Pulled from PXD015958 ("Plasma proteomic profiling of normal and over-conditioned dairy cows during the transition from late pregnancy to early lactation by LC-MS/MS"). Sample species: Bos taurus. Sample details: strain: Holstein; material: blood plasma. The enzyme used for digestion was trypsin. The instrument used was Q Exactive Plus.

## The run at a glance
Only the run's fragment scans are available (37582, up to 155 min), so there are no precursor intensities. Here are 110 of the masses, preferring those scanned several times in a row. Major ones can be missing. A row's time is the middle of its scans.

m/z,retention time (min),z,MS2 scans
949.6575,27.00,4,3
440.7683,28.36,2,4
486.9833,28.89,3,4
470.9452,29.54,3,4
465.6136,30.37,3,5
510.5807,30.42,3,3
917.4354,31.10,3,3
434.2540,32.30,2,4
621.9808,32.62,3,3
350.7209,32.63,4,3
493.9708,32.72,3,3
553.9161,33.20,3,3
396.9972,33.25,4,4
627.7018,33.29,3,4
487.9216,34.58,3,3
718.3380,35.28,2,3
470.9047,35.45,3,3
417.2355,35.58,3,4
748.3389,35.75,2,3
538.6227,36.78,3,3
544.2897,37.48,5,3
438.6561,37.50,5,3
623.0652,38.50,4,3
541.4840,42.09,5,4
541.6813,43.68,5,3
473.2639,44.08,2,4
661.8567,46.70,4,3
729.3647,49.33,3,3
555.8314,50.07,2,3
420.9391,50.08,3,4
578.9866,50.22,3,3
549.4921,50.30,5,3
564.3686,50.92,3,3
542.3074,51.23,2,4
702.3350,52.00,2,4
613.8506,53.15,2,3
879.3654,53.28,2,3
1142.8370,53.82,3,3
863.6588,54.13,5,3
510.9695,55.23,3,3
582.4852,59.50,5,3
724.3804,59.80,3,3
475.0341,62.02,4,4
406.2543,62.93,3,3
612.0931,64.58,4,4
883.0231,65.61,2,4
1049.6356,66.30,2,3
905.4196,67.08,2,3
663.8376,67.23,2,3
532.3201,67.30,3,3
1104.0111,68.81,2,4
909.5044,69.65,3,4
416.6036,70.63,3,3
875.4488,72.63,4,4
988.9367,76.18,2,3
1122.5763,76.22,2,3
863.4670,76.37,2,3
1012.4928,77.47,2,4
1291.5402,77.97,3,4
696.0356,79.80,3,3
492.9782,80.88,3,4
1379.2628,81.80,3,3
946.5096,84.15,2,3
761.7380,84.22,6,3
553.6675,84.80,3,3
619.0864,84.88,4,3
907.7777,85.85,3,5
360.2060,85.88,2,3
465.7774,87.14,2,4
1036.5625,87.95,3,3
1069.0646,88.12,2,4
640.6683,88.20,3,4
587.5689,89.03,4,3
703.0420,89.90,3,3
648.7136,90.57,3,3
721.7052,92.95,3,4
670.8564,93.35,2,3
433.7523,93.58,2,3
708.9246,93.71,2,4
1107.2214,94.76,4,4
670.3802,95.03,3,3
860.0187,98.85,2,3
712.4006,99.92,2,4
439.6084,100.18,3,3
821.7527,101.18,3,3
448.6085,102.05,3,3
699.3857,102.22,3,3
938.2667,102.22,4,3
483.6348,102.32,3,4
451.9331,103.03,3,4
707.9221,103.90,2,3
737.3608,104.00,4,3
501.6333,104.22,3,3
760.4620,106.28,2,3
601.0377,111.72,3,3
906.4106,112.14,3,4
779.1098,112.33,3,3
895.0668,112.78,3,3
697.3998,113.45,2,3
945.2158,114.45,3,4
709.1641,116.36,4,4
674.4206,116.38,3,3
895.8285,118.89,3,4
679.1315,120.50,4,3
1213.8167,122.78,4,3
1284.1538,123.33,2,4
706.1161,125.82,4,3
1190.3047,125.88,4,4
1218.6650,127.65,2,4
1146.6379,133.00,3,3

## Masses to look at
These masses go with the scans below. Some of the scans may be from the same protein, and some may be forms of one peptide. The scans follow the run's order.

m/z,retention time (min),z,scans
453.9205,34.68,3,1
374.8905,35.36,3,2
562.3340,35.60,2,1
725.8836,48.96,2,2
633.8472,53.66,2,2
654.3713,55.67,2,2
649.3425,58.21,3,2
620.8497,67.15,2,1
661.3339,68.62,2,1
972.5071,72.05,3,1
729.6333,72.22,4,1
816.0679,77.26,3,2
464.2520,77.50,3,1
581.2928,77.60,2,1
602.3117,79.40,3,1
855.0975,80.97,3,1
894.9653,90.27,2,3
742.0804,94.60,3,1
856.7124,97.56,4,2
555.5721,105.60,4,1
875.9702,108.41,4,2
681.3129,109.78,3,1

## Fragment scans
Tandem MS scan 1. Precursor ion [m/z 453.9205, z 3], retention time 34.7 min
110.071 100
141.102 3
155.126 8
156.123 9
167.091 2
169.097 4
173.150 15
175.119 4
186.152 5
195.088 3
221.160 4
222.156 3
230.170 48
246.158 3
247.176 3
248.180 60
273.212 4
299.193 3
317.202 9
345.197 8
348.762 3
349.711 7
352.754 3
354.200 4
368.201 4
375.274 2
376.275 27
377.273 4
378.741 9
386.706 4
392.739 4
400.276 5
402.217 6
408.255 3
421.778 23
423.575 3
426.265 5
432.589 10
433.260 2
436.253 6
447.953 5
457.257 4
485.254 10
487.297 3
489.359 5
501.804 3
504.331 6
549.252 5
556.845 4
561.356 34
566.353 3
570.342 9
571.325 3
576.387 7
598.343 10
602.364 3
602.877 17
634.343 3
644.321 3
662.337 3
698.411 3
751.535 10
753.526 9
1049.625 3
Proposed sequence: [TMT6plex]-N[Deamidated]GM[Oxidation]LHGQK[TMT6plex]
Confidence: 0.99
Source protein: Beta-2-glycoprotein 1 (APOH, P17690)
Identified fragments:
imm. H	110.071
whole tag	230.170
y3	561.356
y1	376.275
b4-CH4SO	598.343
b3-CH4SO	485.254
parent-CH4SO+++	432.589
a1	317.202
b1	345.197
y4++	349.711
y2	504.331
b2	402.217
b3	549.252
a4	634.343
b4	662.337
y4	698.411
b4-H2O	644.321

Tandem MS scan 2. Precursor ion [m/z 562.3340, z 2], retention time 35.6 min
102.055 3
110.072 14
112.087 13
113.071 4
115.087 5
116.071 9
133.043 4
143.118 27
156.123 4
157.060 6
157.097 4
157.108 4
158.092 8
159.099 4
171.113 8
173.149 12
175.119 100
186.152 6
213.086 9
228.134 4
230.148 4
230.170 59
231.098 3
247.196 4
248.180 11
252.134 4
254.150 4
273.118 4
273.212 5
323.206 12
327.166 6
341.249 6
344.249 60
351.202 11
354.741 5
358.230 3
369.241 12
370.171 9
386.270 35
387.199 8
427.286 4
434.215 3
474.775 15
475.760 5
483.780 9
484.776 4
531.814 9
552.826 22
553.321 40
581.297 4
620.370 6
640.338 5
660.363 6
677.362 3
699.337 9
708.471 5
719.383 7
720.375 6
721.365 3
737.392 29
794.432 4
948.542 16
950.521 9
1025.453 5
Proposed sequence: [TMT6plex]-RPPGVPDR selected as M+1
Confidence: 0.95
Source protein: Ig-like domain-containing protein (A0A3Q1MBT3)
Identified fragments:
y1	175.119
whole tag	230.170
parent-NH3++	553.321
b1	386.270
y7	737.392
parent-H2O++	552.826
b7	948.542
b7++	474.775
imm. R-NH3	112.087
int PPGV	351.202
y3-NH3	370.171
int PD	213.086
y1-NH3	158.092
y3	387.199
y7-H2O	719.383
b4-NH3	620.370
y6	640.338
int PPG	252.134
y1-H2O	157.108
int GV	157.097
y2-NH3	273.118
int PGV	254.150

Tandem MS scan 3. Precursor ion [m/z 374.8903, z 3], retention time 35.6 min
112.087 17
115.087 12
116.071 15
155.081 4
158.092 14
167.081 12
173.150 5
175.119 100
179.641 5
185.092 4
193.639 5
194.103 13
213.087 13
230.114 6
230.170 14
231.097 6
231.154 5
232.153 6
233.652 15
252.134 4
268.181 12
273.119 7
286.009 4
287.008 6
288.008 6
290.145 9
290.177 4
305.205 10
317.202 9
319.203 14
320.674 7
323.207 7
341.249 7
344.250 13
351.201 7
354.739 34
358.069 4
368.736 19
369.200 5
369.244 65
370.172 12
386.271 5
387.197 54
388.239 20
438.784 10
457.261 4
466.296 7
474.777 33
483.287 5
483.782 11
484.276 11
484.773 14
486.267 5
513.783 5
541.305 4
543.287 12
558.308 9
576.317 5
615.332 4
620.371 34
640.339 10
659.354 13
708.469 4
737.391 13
Proposed sequence: [TMT6plex]-RPPGVPDR
Confidence: 0.99
Source protein: Ig-like domain-containing protein (A0A3Q1MBT3)
Identified fragments:
y1	175.119
y3	387.197
b4-NH3	620.371
b7++	474.777
b5++	368.736
imm. R-NH3	112.087
b2-NH3++	233.652
whole tag	230.170
b4++	319.203
y1-NH3	158.092
y7	737.391
y3++	194.103
int PD	213.087
y5	543.287
y3-NH3	370.172
y6	640.339
y2	290.145
y6++	320.674
y2-NH3	273.119
b2-NH3	466.296
int PPGV	351.201
y4	486.267
y7++	369.200
b1++	193.639
b1	386.271
int PD-CO	185.092
int PPG	252.134
int PG	155.081

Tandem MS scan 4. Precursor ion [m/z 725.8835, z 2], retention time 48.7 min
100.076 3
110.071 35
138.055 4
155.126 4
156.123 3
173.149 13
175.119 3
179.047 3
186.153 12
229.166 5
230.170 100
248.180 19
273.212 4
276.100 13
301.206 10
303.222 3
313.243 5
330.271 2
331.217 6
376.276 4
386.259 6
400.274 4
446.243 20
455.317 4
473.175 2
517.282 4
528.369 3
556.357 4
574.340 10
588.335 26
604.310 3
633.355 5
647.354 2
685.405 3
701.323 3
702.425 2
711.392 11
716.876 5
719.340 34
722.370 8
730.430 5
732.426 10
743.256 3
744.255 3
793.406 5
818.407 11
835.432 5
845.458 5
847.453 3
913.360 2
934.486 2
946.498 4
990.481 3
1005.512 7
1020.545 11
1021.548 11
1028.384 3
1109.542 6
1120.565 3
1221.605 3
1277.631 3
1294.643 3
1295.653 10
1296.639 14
Proposed sequence: [TMT6plex]-TDASDVK[TMT6plex]PC[Carbamidomethyl]
Confidence: 0.99
Source protein: Beta-2-glycoprotein 1 (APOH, P17690)
Identified fragments:
whole tag	230.170
b5	719.340
b7++	588.335
b2	446.243
y2	276.100
b6	818.407
y4	732.426
y7	1005.512
b1	331.217
y3	633.355
parent-H2O++	716.876
b3	517.282
y1	179.047
b4	604.310
b5-H2O	701.323
y5	847.453
a1	303.222
y6	934.486

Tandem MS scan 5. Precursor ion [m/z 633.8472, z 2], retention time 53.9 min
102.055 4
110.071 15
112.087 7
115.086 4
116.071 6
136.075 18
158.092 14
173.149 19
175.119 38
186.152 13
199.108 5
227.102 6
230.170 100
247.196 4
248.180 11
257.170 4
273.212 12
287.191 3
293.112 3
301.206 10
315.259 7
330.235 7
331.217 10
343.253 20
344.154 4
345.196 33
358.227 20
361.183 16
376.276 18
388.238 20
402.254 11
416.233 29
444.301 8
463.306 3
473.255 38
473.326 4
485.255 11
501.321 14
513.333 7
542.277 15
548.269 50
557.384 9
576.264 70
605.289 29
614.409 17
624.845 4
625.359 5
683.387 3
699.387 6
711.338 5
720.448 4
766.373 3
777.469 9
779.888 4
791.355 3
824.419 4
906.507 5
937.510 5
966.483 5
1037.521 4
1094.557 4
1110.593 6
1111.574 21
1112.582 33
Proposed sequence: [TMT6plex]-ATVIYEGER
Confidence: 0.99
Source protein: Beta-2-glycoprotein 1 (APOH, P17690)
Identified fragments:
whole tag	230.170
y1	175.119
imm. Y	136.075
b4	614.409
y3	361.183
b3	501.321
y1-NH3	158.092
a1	273.212
b2	402.254
b1	301.206
b5	777.469
imm. R-NH3	112.087
b6	906.507
y8	966.483
y3-NH3	344.154
imm. E	102.055
a3	473.326
parent-H2O++	624.845
y6	766.373

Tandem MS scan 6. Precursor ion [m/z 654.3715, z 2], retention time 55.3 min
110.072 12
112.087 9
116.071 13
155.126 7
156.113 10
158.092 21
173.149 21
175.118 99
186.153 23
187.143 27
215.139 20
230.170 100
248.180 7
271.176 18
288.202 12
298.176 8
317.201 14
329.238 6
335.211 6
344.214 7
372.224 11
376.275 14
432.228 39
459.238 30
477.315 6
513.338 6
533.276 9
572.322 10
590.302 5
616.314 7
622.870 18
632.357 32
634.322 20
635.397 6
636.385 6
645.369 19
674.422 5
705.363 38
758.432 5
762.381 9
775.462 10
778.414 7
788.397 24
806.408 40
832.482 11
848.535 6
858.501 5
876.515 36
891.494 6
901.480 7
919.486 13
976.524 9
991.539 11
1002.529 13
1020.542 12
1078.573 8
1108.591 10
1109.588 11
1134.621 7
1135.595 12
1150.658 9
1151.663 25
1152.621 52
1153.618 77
Proposed sequence: [TMT6plex]-SDTTATLTIR
Confidence: 0.99
Source protein: Ig-like domain-containing protein (A0ABI0P7L9)
Identified fragments:
whole tag	230.170
y1	175.118
b6	806.408
b2	432.228
b5	705.363
y8	876.515
int TL-CO	187.143
b6-H2O	788.397
y1-NH3	158.092
int TL	215.139
b4	634.322
parent-H2O++	645.369
y2-NH3	271.176
b1	317.201
b7	919.486
b8-H2O	1002.529
y2	288.202
b8	1020.542
y9	991.539
y3-NH3	372.224
y7	775.462
imm. R-NH3	112.087
b3	533.276
a6	778.414
b7-H2O	901.480
b4-H2O	616.314
a7	891.494
y8-H2O	858.501
y6	674.422
y7-NH3	758.432

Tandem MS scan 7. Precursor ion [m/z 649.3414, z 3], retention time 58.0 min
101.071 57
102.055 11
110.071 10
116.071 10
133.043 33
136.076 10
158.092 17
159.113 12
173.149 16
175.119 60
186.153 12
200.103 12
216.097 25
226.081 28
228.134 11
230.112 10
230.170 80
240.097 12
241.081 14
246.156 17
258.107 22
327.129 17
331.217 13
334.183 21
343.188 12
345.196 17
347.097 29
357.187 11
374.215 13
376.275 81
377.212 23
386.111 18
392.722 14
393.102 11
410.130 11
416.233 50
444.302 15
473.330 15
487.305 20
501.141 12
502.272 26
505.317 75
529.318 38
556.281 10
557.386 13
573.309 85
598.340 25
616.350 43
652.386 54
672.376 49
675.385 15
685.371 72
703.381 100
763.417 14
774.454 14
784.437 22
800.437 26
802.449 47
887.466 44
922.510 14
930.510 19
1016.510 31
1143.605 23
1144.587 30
Proposed sequence: [TMT6plex]-DALSSVQESQVAQQAR
Confidence: 0.99
Source protein: Apolipoprotein C-III (APOC3, P19035)
Identified fragments:
b5	703.381
y5	573.309
whole tag	230.170
b5-H2O	685.371
y1	175.119
imm. Q	101.071
b2	416.233
y6	672.376
b6	802.449
y8	887.466
b4	616.350
b3	529.318
y9	1016.510
y7	800.437
y4	502.272
b4-H2O	598.340
int SQ	216.097
b6-H2O	784.437
int QE	258.107
b7	930.510
y1-NH3	158.092
y2	246.156
b1	345.196
a5	675.385
a6	774.454
y3	374.215
int AQ	200.103
int QE-H2O	240.097
y3-NH3	357.187
int VQ	228.134
imm. E	102.055
int QE-CO	230.112
y5-NH3	556.281

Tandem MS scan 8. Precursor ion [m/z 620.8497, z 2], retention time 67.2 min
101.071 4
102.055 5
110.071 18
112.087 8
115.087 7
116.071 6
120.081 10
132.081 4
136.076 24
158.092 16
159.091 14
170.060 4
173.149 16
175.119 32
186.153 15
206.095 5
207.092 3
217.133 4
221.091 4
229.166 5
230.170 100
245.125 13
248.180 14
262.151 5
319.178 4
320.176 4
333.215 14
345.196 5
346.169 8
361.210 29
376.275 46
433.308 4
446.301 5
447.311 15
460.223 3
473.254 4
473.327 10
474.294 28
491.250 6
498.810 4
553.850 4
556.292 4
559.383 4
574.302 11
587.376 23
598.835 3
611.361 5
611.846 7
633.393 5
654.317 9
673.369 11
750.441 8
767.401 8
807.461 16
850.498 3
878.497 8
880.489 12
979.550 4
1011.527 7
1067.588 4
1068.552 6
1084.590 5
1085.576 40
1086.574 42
Proposed sequence: [TMT6plex]-MLIYGATSR
Confidence: 0.99
Source protein: Ig-like domain-containing protein (A0A3Q1LI44)
Identified fragments:
whole tag	230.170
y1	175.119
b1	361.210
b2	474.294
imm. Y	136.076
b3	587.376
y1-NH3	158.092
b5	807.461
a1	333.215
y2-NH3	245.125
y8	880.489
y6	654.317
imm. R-NH3	112.087
y7	767.401
b6	878.497
b4	750.441
y3-NH3	346.169
parent-H2O++	611.846
y5	491.250
y2	262.151
a2	446.301
b7	979.550
a3	559.383

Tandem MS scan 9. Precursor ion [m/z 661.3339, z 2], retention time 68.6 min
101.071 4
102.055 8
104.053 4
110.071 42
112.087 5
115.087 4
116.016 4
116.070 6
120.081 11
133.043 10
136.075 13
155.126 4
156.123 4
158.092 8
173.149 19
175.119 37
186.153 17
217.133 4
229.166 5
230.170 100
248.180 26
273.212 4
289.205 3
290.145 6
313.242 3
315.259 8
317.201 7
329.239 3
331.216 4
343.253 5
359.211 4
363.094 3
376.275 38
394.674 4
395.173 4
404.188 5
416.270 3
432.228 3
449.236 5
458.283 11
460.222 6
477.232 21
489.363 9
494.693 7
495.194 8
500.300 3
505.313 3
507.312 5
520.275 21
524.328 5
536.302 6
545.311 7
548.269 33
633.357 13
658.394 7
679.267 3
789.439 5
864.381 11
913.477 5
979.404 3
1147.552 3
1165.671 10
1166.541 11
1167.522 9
Proposed sequence: [TMT6plex]-IDSLMENDR
Confidence: 0.99
Source protein: Clusterin (CLU, P17697)
Identified fragments:
whole tag	230.170
y1	175.119
y7	864.381
b2	458.283
a1	315.259
y1-NH3	158.092
imm. E	102.055
b3	545.311
b4	658.394
y2	290.145
imm. R-NH3	112.087
y3	404.188
b5	789.439
b1	343.253
imm. M	104.053
b8	1147.552
y8	979.404

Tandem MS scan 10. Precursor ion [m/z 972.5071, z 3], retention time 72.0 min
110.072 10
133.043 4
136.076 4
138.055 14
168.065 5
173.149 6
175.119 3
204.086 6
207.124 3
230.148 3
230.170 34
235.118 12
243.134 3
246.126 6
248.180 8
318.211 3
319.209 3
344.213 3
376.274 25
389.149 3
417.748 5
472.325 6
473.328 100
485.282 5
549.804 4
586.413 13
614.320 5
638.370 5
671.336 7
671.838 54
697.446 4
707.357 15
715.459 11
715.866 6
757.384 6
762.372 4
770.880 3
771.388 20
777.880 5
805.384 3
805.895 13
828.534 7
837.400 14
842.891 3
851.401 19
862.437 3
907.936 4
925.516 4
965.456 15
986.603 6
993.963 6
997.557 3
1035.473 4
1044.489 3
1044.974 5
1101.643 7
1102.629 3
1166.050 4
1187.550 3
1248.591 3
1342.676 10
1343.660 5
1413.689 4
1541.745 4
Proposed sequence: [TMT6plex]-K[TMT6plex]C[Carbamidomethyl]SYTEDAQC[Carbamidomethyl]IDGTIEIPK[TMT6plex]
Confidence: 0.99
Source protein: Beta-2-glycoprotein 1 (APOH, P17690)
Identified fragments:
y2	473.328
b7++	671.838
whole tag	230.170
y1	376.274
b9++	771.388
b10++	851.401
b12++	965.456
b8++	707.357
y3	586.413
y4	715.459
b7	1342.676
y8	1101.643
y5	828.534
b13++	993.963
y7	986.603
b6++	614.320
b3++	417.748
b8	1413.689
b11++	907.936
b9-H2O++	762.372
b9	1541.745
b5++	549.804
y4-H2O	697.446
b14-H2O++	1035.473
imm. C(cam)	133.043
imm. Y	136.076
b4	997.557
int IE	243.134
b14++	1044.489
int C[Carbamidomethyl]ID	389.149
b10-NH3++	842.891

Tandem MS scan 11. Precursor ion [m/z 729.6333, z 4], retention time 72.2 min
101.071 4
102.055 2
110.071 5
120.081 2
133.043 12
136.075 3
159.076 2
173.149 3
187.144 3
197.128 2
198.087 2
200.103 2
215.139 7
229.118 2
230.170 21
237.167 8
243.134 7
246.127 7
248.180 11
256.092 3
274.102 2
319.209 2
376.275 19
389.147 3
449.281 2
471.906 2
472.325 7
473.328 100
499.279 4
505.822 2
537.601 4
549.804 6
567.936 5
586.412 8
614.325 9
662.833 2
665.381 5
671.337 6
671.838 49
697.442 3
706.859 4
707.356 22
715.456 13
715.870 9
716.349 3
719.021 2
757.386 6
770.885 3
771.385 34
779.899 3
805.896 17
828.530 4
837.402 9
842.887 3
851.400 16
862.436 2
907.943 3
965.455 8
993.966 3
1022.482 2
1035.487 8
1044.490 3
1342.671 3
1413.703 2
The same neutral mass as scan 10, in a different charge state and at about the same time. The peaks in common include scan 10's b12++, b13++, b14++, y1, y2, y3, y4 and y5.
Proposed sequence: [TMT6plex]-K[TMT6plex]C[Carbamidomethyl]SYTEDAQC[Carbamidomethyl]IDGTIEIPK[TMT6plex]
Confidence: 0.99
Source protein: Beta-2-glycoprotein 1 (APOH, P17690)
Identified fragments:
y2	473.328
b7++	671.838
b9++	771.385
b8++	707.356
whole tag	230.170
y1	376.275
b10++	851.400
y4	715.456
imm. C(cam)	133.043
b6++	614.325
y3	586.412
y2++	237.167
b12++	965.455
b14-H2O++	1035.487
int IE	243.134
int TI	215.139
b5++	549.804
b4++	499.279
y5	828.530
imm. Q	101.071
int DGT-H2O	256.092
b11++	907.943
b10-NH3++	842.887
int TI-CO	187.144
int C[Carbamidomethyl]ID	389.147
b7	1342.671
imm. Y	136.075
b13++	993.966
b14++	1044.490
y4-H2O	697.442
b7-H2O++	662.833
int TI-H2O	197.128
int GT	159.076
int DGT	274.102
b8	1413.703
int ID	229.118
int AQ	200.103
imm. E	102.055

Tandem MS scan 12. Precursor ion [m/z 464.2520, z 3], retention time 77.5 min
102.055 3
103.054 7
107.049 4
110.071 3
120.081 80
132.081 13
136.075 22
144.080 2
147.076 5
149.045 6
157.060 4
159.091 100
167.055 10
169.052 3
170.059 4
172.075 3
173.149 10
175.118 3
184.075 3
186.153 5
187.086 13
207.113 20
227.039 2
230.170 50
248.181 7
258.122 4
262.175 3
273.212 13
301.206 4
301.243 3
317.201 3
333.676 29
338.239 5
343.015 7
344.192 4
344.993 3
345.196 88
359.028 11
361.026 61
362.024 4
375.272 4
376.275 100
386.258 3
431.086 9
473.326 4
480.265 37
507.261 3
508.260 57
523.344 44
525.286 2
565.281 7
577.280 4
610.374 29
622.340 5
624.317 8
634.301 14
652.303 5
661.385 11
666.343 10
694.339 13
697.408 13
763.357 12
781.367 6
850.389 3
Proposed sequence: [TMT6plex]-DYWSSFK[TMT6plex]
Confidence: 0.99
Source protein: Apolipoprotein C-III (APOC3, P19035)
Identified fragments:
imm. W	159.091
y1	376.275
b1	345.196
imm. F	120.081
b2	508.260
whole tag	230.170
y2	523.344
a2	480.265
y3	610.374
imm. Y	136.075
b3	694.339
y4	697.408
b4-H2O	763.357
a3	666.343
b4	781.367
y2++	262.175
a1	317.201
b5-H2O	850.389

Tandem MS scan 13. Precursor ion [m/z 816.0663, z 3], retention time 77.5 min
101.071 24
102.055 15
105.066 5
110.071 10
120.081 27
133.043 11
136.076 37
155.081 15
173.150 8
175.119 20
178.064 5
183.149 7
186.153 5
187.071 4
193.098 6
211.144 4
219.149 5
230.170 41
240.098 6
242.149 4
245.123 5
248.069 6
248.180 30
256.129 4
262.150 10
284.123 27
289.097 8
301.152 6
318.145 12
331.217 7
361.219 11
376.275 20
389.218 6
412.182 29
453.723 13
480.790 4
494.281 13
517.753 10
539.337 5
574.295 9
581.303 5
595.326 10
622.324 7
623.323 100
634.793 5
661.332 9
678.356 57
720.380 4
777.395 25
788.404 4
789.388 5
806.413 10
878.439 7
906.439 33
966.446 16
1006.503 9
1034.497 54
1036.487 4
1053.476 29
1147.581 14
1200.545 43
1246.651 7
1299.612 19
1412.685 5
Proposed sequence: [TMT6plex]-TYEPGEQIVFSC[Carbamidomethyl]QPGYVSR
Confidence: 0.99
Source protein: Beta-2-glycoprotein 1 (APOH, P17690)
Identified fragments:
b3	623.323
y6	678.356
b7	1034.497
y10	1200.545
whole tag	230.170
imm. Y	136.076
b6	906.439
int PGEQ	412.182
y9	1053.476
imm. F	120.081
int EPG	284.123
b5	777.395
imm. Q	101.071
y1	175.119
y11	1299.612
y8	966.446
int PG	155.081
imm. E	102.055
b8	1147.581
b2	494.281
int PGY	318.145
imm. C(cam)	133.043
y3	361.219
y2	262.150
a3	595.326
y7	806.413
y6-NH3	661.332
a7	1006.503
int C[Carbamidomethyl]Q	289.097
b9	1246.651
a6	878.439
b1	331.217
int SC[Carbamidomethyl]	248.069
y12	1412.685
y7-NH3	789.388
y5	581.303
y2-NH3	245.123
int GE	187.071
b4	720.380
int QI	242.149
y7-H2O	788.404

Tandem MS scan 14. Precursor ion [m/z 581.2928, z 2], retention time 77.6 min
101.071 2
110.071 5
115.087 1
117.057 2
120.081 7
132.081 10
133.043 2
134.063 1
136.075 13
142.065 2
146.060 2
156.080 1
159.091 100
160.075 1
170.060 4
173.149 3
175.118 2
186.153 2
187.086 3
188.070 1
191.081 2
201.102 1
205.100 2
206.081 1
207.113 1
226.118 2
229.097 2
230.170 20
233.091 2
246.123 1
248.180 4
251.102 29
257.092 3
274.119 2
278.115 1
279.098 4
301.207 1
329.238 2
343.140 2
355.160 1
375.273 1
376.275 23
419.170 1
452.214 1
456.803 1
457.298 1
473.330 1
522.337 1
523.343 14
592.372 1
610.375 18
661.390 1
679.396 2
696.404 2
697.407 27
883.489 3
Compared with scan 12, the neutral mass is about 229.16 Da lighter. The peaks in common include that scan's y1, y2, y3 and y4. Shifted by that mass: that scan's b2 to 279.098.
Proposed sequence: DYWSSFK[TMT6plex]
Confidence: 0.98
Source protein: Apolipoprotein C-III (APOC3, P19035)
Identified fragments:
imm. W	159.091
a2	251.102
y4	697.407
y1	376.275
whole tag	230.170
y3	610.375
y2	523.343
imm. Y	136.075
imm. F	120.081
b2	279.098
y5	883.489
int WS	274.119
y4-H2O	679.396
int WS-CO	246.123

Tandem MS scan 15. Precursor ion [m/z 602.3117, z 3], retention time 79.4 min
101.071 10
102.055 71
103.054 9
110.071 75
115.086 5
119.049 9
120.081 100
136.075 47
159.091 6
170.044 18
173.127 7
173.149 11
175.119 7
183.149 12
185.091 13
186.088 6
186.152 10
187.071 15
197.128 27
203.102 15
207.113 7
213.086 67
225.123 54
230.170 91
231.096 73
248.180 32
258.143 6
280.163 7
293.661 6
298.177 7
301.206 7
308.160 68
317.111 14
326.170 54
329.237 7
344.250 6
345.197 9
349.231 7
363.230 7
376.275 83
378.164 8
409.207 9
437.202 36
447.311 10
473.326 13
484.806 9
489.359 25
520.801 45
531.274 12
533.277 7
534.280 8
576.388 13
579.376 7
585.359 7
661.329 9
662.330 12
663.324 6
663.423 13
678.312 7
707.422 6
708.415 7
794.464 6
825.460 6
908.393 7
Proposed sequence: [TMT6plex]-DWM[Oxidation]TESFSSLK[TMT6plex]
Confidence: 0.99
Source protein: Apolipoprotein C-III (APOC3, P19035)
Identified fragments:
imm. F	120.081
whole tag	230.170
y1	376.275
imm. E	102.055
y2	489.359
y3	576.388
y4	663.423
b2	531.274
b1	345.197
b3	678.312
b5	908.393
imm. W	159.091

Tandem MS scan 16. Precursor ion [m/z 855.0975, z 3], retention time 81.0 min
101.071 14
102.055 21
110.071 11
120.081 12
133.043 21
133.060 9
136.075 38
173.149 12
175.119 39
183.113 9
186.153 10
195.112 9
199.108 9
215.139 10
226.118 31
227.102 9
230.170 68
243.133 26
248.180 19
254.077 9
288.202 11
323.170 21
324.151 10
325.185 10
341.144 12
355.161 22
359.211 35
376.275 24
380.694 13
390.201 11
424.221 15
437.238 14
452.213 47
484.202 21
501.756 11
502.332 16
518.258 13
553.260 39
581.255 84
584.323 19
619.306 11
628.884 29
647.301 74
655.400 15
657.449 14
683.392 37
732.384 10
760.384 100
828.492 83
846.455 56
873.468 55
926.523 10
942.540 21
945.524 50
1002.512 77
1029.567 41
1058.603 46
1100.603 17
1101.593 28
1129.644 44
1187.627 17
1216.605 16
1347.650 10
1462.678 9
Proposed sequence: [TMT6plex]-C[Carbamidomethyl]QEILEVDC[Carbamidomethyl]SASNPTQTLLR
Confidence: 0.99
Source protein: Clusterin (CLU, P17697)
Identified fragments:
b4	760.384
y7	828.492
b6	1002.512
b3	647.301
whole tag	230.170
b5	873.468
y9	1029.567
y1	175.119
y8	942.540
imm. E	102.055
imm. C(cam)	133.043
y10	1100.603
y11	1187.627
b8	1216.605
y4	502.332
imm. Q	101.071
b2	518.258
b1	390.201
a3	619.306
y2	288.202

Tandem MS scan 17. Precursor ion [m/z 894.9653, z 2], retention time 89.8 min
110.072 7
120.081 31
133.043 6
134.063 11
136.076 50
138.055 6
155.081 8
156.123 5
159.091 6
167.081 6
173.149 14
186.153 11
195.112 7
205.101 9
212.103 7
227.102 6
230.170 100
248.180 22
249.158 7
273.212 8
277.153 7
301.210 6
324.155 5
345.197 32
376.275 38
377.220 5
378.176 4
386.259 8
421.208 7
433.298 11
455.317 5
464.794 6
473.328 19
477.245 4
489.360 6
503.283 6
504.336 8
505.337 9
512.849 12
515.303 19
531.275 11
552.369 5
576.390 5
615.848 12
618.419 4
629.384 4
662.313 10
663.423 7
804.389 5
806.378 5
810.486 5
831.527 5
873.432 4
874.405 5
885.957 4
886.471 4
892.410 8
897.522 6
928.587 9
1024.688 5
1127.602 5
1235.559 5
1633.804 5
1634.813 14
Compared with scan 15, this peptide measures about 16.00 Da lighter. The peaks in common include scan 15's b1, b2, y1, y2, y3 and y4. Moved by the same mass: that scan's b3 to 662.313, b5 to 892.410.
Proposed sequence: [TMT6plex]-DWMTESFSSLK[TMT6plex]
Confidence: 0.99
Source protein: Apolipoprotein C-III (APOC3, P19035)
Identified fragments:
whole tag	230.170
y1	376.275
b1	345.197
imm. F	120.081
b2	531.275
b3	662.313
b5	892.410
y4	663.423
y2	489.360
a2	503.283
y6	897.522
imm. W	159.091
y3	576.390
y5	810.486
y8	1127.602
b5-H2O	874.405
parent-H2O++	885.957

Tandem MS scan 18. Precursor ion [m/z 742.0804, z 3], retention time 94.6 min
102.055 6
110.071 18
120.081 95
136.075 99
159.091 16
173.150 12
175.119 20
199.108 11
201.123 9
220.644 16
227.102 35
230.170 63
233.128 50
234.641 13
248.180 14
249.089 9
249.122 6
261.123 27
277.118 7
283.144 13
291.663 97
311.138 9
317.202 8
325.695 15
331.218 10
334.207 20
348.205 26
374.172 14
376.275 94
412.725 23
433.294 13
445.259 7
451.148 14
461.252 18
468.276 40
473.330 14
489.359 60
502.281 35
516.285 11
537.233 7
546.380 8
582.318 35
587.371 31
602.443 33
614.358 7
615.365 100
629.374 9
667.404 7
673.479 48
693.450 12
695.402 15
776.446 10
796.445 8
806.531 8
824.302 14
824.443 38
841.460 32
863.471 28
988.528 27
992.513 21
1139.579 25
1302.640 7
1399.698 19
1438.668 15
Proposed sequence: [TMT6plex]-SQGIPEFYGDDIALLK[TMT6plex]
Confidence: 0.99
Source protein: Complement C2 (C2, Q3SYW2)
Identified fragments:
b4	615.365
imm. Y	136.075
imm. F	120.081
y1	376.275
whole tag	230.170
y2	489.359
y4	673.479
int PE	227.102
b3	502.281
y3	602.443
b6	841.460
a4	587.371
b7	988.528
b11	1438.668
int PEF	374.172
int YGDD	451.148
int FY-CO	283.144
int PE-CO	199.108
int FY	311.138
b1	317.202
int PEFY	537.233
int EF	277.118
b2	445.259
imm. E	102.055
int EF-CO	249.122
Probable second peptide in the scan: [TMT6plex]-THNLEPYFESFINNLR/3 at m/z 741.72, with y1 175.119, b2 468.276, y4 516.285, b3 582.318, y5 629.374, b4 695.402, b5 824.443, y7 863.471, y8 992.513, y9 1139.579, y10 1302.640, y11 1399.698

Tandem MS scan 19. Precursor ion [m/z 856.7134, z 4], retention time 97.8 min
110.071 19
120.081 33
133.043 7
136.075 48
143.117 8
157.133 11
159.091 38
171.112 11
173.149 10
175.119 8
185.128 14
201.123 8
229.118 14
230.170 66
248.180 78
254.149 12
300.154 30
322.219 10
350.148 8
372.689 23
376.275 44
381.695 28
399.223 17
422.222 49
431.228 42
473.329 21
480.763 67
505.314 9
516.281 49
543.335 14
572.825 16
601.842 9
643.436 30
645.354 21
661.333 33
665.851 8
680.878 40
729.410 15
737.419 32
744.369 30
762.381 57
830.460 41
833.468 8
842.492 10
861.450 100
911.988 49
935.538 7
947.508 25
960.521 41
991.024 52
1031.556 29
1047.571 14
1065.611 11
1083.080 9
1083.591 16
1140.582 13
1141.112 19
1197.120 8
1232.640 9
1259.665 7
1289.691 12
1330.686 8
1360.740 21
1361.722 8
Proposed sequence: [TMT6plex]-ALEWLGSVDTSGSTGYN[Deamidated]PGLESRLIITK[TMT6plex]
Confidence: 0.40
Not ruled out: [TMT6plex]-ALEWLGSVDTSGSTGYNPGLESRLIITK[TMT6plex] selected as M+1 [0.05]
Either deamidation, or the instrument picked a heavier isotope.
Source protein: Ig heavy chain variable region (A0A6B9SEZ9), if the peptide is right
Identified fragments (best match):
y23+++	861.450
whole tag	230.170
imm. Y	136.075
y1	376.275
imm. W	159.091
b4	729.410
b3	543.335
b5	842.492

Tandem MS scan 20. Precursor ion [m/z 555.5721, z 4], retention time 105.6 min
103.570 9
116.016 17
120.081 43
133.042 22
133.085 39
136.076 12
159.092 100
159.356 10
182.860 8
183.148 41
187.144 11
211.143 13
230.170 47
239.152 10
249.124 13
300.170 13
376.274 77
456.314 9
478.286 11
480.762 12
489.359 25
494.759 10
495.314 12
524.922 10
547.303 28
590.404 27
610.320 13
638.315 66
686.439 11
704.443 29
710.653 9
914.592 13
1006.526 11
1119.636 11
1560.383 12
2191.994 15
Proposed sequence: [TMT6plex]-FTC[Carbamidomethyl]PLTGLWPINTLK[TMT6plex]
Confidence: 0.99
Source protein: Beta-2-glycoprotein 1 (APOH, P17690)
Identified fragments:
imm. W	159.092
y1	376.274
b3	638.315
whole tag	230.170
imm. F	120.081
int PL-CO	183.148
y4	704.443
y3	590.404
y2	489.359
imm. C(cam)	133.042
y6	914.592
int PL	211.143
int LW	300.170
a3	610.320
y4-H2O	686.439
b7	1006.526
b2	478.286

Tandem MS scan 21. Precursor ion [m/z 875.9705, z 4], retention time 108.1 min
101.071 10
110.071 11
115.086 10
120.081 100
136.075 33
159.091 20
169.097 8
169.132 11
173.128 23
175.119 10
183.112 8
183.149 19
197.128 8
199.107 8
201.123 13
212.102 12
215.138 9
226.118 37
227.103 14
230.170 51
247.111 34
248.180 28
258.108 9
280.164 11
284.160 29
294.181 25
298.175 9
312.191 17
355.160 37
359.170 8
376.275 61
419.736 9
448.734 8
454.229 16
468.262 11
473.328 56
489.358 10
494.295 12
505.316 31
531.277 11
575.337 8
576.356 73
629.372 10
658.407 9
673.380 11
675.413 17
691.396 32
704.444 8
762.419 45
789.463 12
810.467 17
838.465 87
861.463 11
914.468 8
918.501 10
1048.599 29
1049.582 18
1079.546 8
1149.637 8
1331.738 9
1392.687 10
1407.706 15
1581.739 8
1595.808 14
Proposed sequence: [TMT6plex]-LFNSFPITVTVPQEVSSPNFM[Oxidation]ENVAEK[TMT6plex] selected as M+2
Confidence: 0.50
Not ruled out: [TMT6plex]-LFNSFPITVTVP[Oxidation]QEVSSPNFMENVAEK[TMT6plex] selected as M+2 [0.30]
The peaks do not settle the modification site.
Source protein: Clusterin (CLU, P17697), if the peptide is right
Identified fragments (best match):
imm. F	120.081
b5	838.465
y3	576.356
y1	376.275
whole tag	230.170
int PQE	355.160
b4	691.396
y2	505.316
b7	1048.599
int PIT-H2O	294.181
int PIT	312.191
a5	810.467
y4	675.413
int VPQE	454.229
y5	789.463
y3-NH3++	280.164
b4-H2O	673.380
y6	918.501
imm. Q	101.071
b10-H2O	1331.738
int TVP	298.175
b8	1149.637
int PNF	359.170

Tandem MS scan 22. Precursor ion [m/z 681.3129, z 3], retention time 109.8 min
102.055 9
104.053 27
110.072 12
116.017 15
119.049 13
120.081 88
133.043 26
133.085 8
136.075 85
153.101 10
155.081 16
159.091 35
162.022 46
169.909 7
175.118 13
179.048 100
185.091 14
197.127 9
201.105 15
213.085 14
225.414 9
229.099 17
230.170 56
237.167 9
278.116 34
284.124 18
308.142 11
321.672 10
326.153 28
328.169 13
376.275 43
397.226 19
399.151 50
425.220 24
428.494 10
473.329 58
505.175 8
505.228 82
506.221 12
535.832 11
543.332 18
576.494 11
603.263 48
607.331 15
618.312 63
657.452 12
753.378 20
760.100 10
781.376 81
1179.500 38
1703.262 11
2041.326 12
Proposed sequence: [TMT6plex]-C[Carbamidomethyl]DLYPGEDFLPPMVC[Carbamidomethyl]
Confidence: 0.99
Source protein: Kininogen-2 (KNG2, P01045)
Identified fragments:
y1	179.048
imm. F	120.081
imm. Y	136.075
b2	505.228
b4	781.376
b3	618.312
whole tag	230.170
int PGED	399.151
y5	603.263
y2	278.116
int PPM	326.153
imm. M	104.053
imm. C(cam)	133.043
int PPMV	425.220
a4	753.378
int PGE	284.124
int PM	229.099
int PG	155.081
int PM-CO	201.105
int PMV	328.169
imm. E	102.055

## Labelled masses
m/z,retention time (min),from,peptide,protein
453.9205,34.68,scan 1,[TMT6plex]-N[Deamidated]GM[Oxidation]LHGQK[TMT6plex],APOH
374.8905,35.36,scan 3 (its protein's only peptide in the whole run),[TMT6plex]-RPPGVPDR,Ig-like domain-containing protein (A0A3Q1MBT3) (rests on one peptide)
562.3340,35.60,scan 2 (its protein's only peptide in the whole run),[TMT6plex]-RPPGVPDR selected as M+1,Ig-like domain-containing protein (A0A3Q1MBT3) (rests on one peptide)
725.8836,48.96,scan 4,[TMT6plex]-TDASDVK[TMT6plex]PC[Carbamidomethyl],APOH
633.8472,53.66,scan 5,[TMT6plex]-ATVIYEGER,APOH
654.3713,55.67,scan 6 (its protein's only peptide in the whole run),[TMT6plex]-SDTTATLTIR,Ig-like domain-containing protein (A0ABI0P7L9) (rests on one peptide)
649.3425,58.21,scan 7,[TMT6plex]-DALSSVQESQVAQQAR,APOC3
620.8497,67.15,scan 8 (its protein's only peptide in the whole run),[TMT6plex]-MLIYGATSR,Ig-like domain-containing protein (A0A3Q1LI44) (rests on one peptide)
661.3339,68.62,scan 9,[TMT6plex]-IDSLMENDR,CLU
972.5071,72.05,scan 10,[TMT6plex]-K[TMT6plex]C[Carbamidomethyl]SYTEDAQC[Carbamidomethyl]IDGTIEIPK[TMT6plex],APOH
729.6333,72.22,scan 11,[TMT6plex]-K[TMT6plex]C[Carbamidomethyl]SYTEDAQC[Carbamidomethyl]IDGTIEIPK[TMT6plex],APOH
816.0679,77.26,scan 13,[TMT6plex]-TYEPGEQIVFSC[Carbamidomethyl]QPGYVSR,APOH
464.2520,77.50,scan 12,[TMT6plex]-DYWSSFK[TMT6plex],APOC3
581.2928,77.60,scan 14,DYWSSFK[TMT6plex],APOC3
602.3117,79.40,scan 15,[TMT6plex]-DWM[Oxidation]TESFSSLK[TMT6plex],APOC3
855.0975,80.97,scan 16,[TMT6plex]-C[Carbamidomethyl]QEILEVDC[Carbamidomethyl]SASNPTQTLLR,CLU
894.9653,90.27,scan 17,[TMT6plex]-DWMTESFSSLK[TMT6plex],APOC3
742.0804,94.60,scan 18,[TMT6plex]-SQGIPEFYGDDIALLK[TMT6plex],C2
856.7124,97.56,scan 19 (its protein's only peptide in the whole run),[TMT6plex]-ALEWLGSVDTSGSTGYN[Deamidated]PGLESRLIITK[TMT6plex] (only a guess),"Ig heavy chain variable region (A0A6B9SEZ9), if the peptide is right (rests on one peptide)"
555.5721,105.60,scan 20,[TMT6plex]-FTC[Carbamidomethyl]PLTGLWPINTLK[TMT6plex],APOH
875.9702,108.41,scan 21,[TMT6plex]-LFNSFPITVTVPQEVSSPNFM[Oxidation]ENVAEK[TMT6plex] selected as M+2 (uncertain),"CLU, if the peptide is right"
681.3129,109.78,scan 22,[TMT6plex]-C[Carbamidomethyl]DLYPGEDFLPPMVC[Carbamidomethyl],KNG2

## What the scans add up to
- Scans 1, 4, 5, 10, 11, 13 and 20: 6 peptides of Beta-2-glycoprotein 1 (APOH, P17690). These scans cover residues 40-58, 64-78, 271-279, 288-295, 306-324 and 337-345 of its 345 residues.
- Scans 7, 12, 14, 15 and 17: 3 peptides of Apolipoprotein C-III (APOC3, P19035). These scans cover residues 45-78 of its 96 residues.
- Scans 9 and 16: 2 peptides of Clusterin (CLU, P17697). These scans cover residues 153-161 and 297-316 of its 439 residues. Scan 21 may belong here too.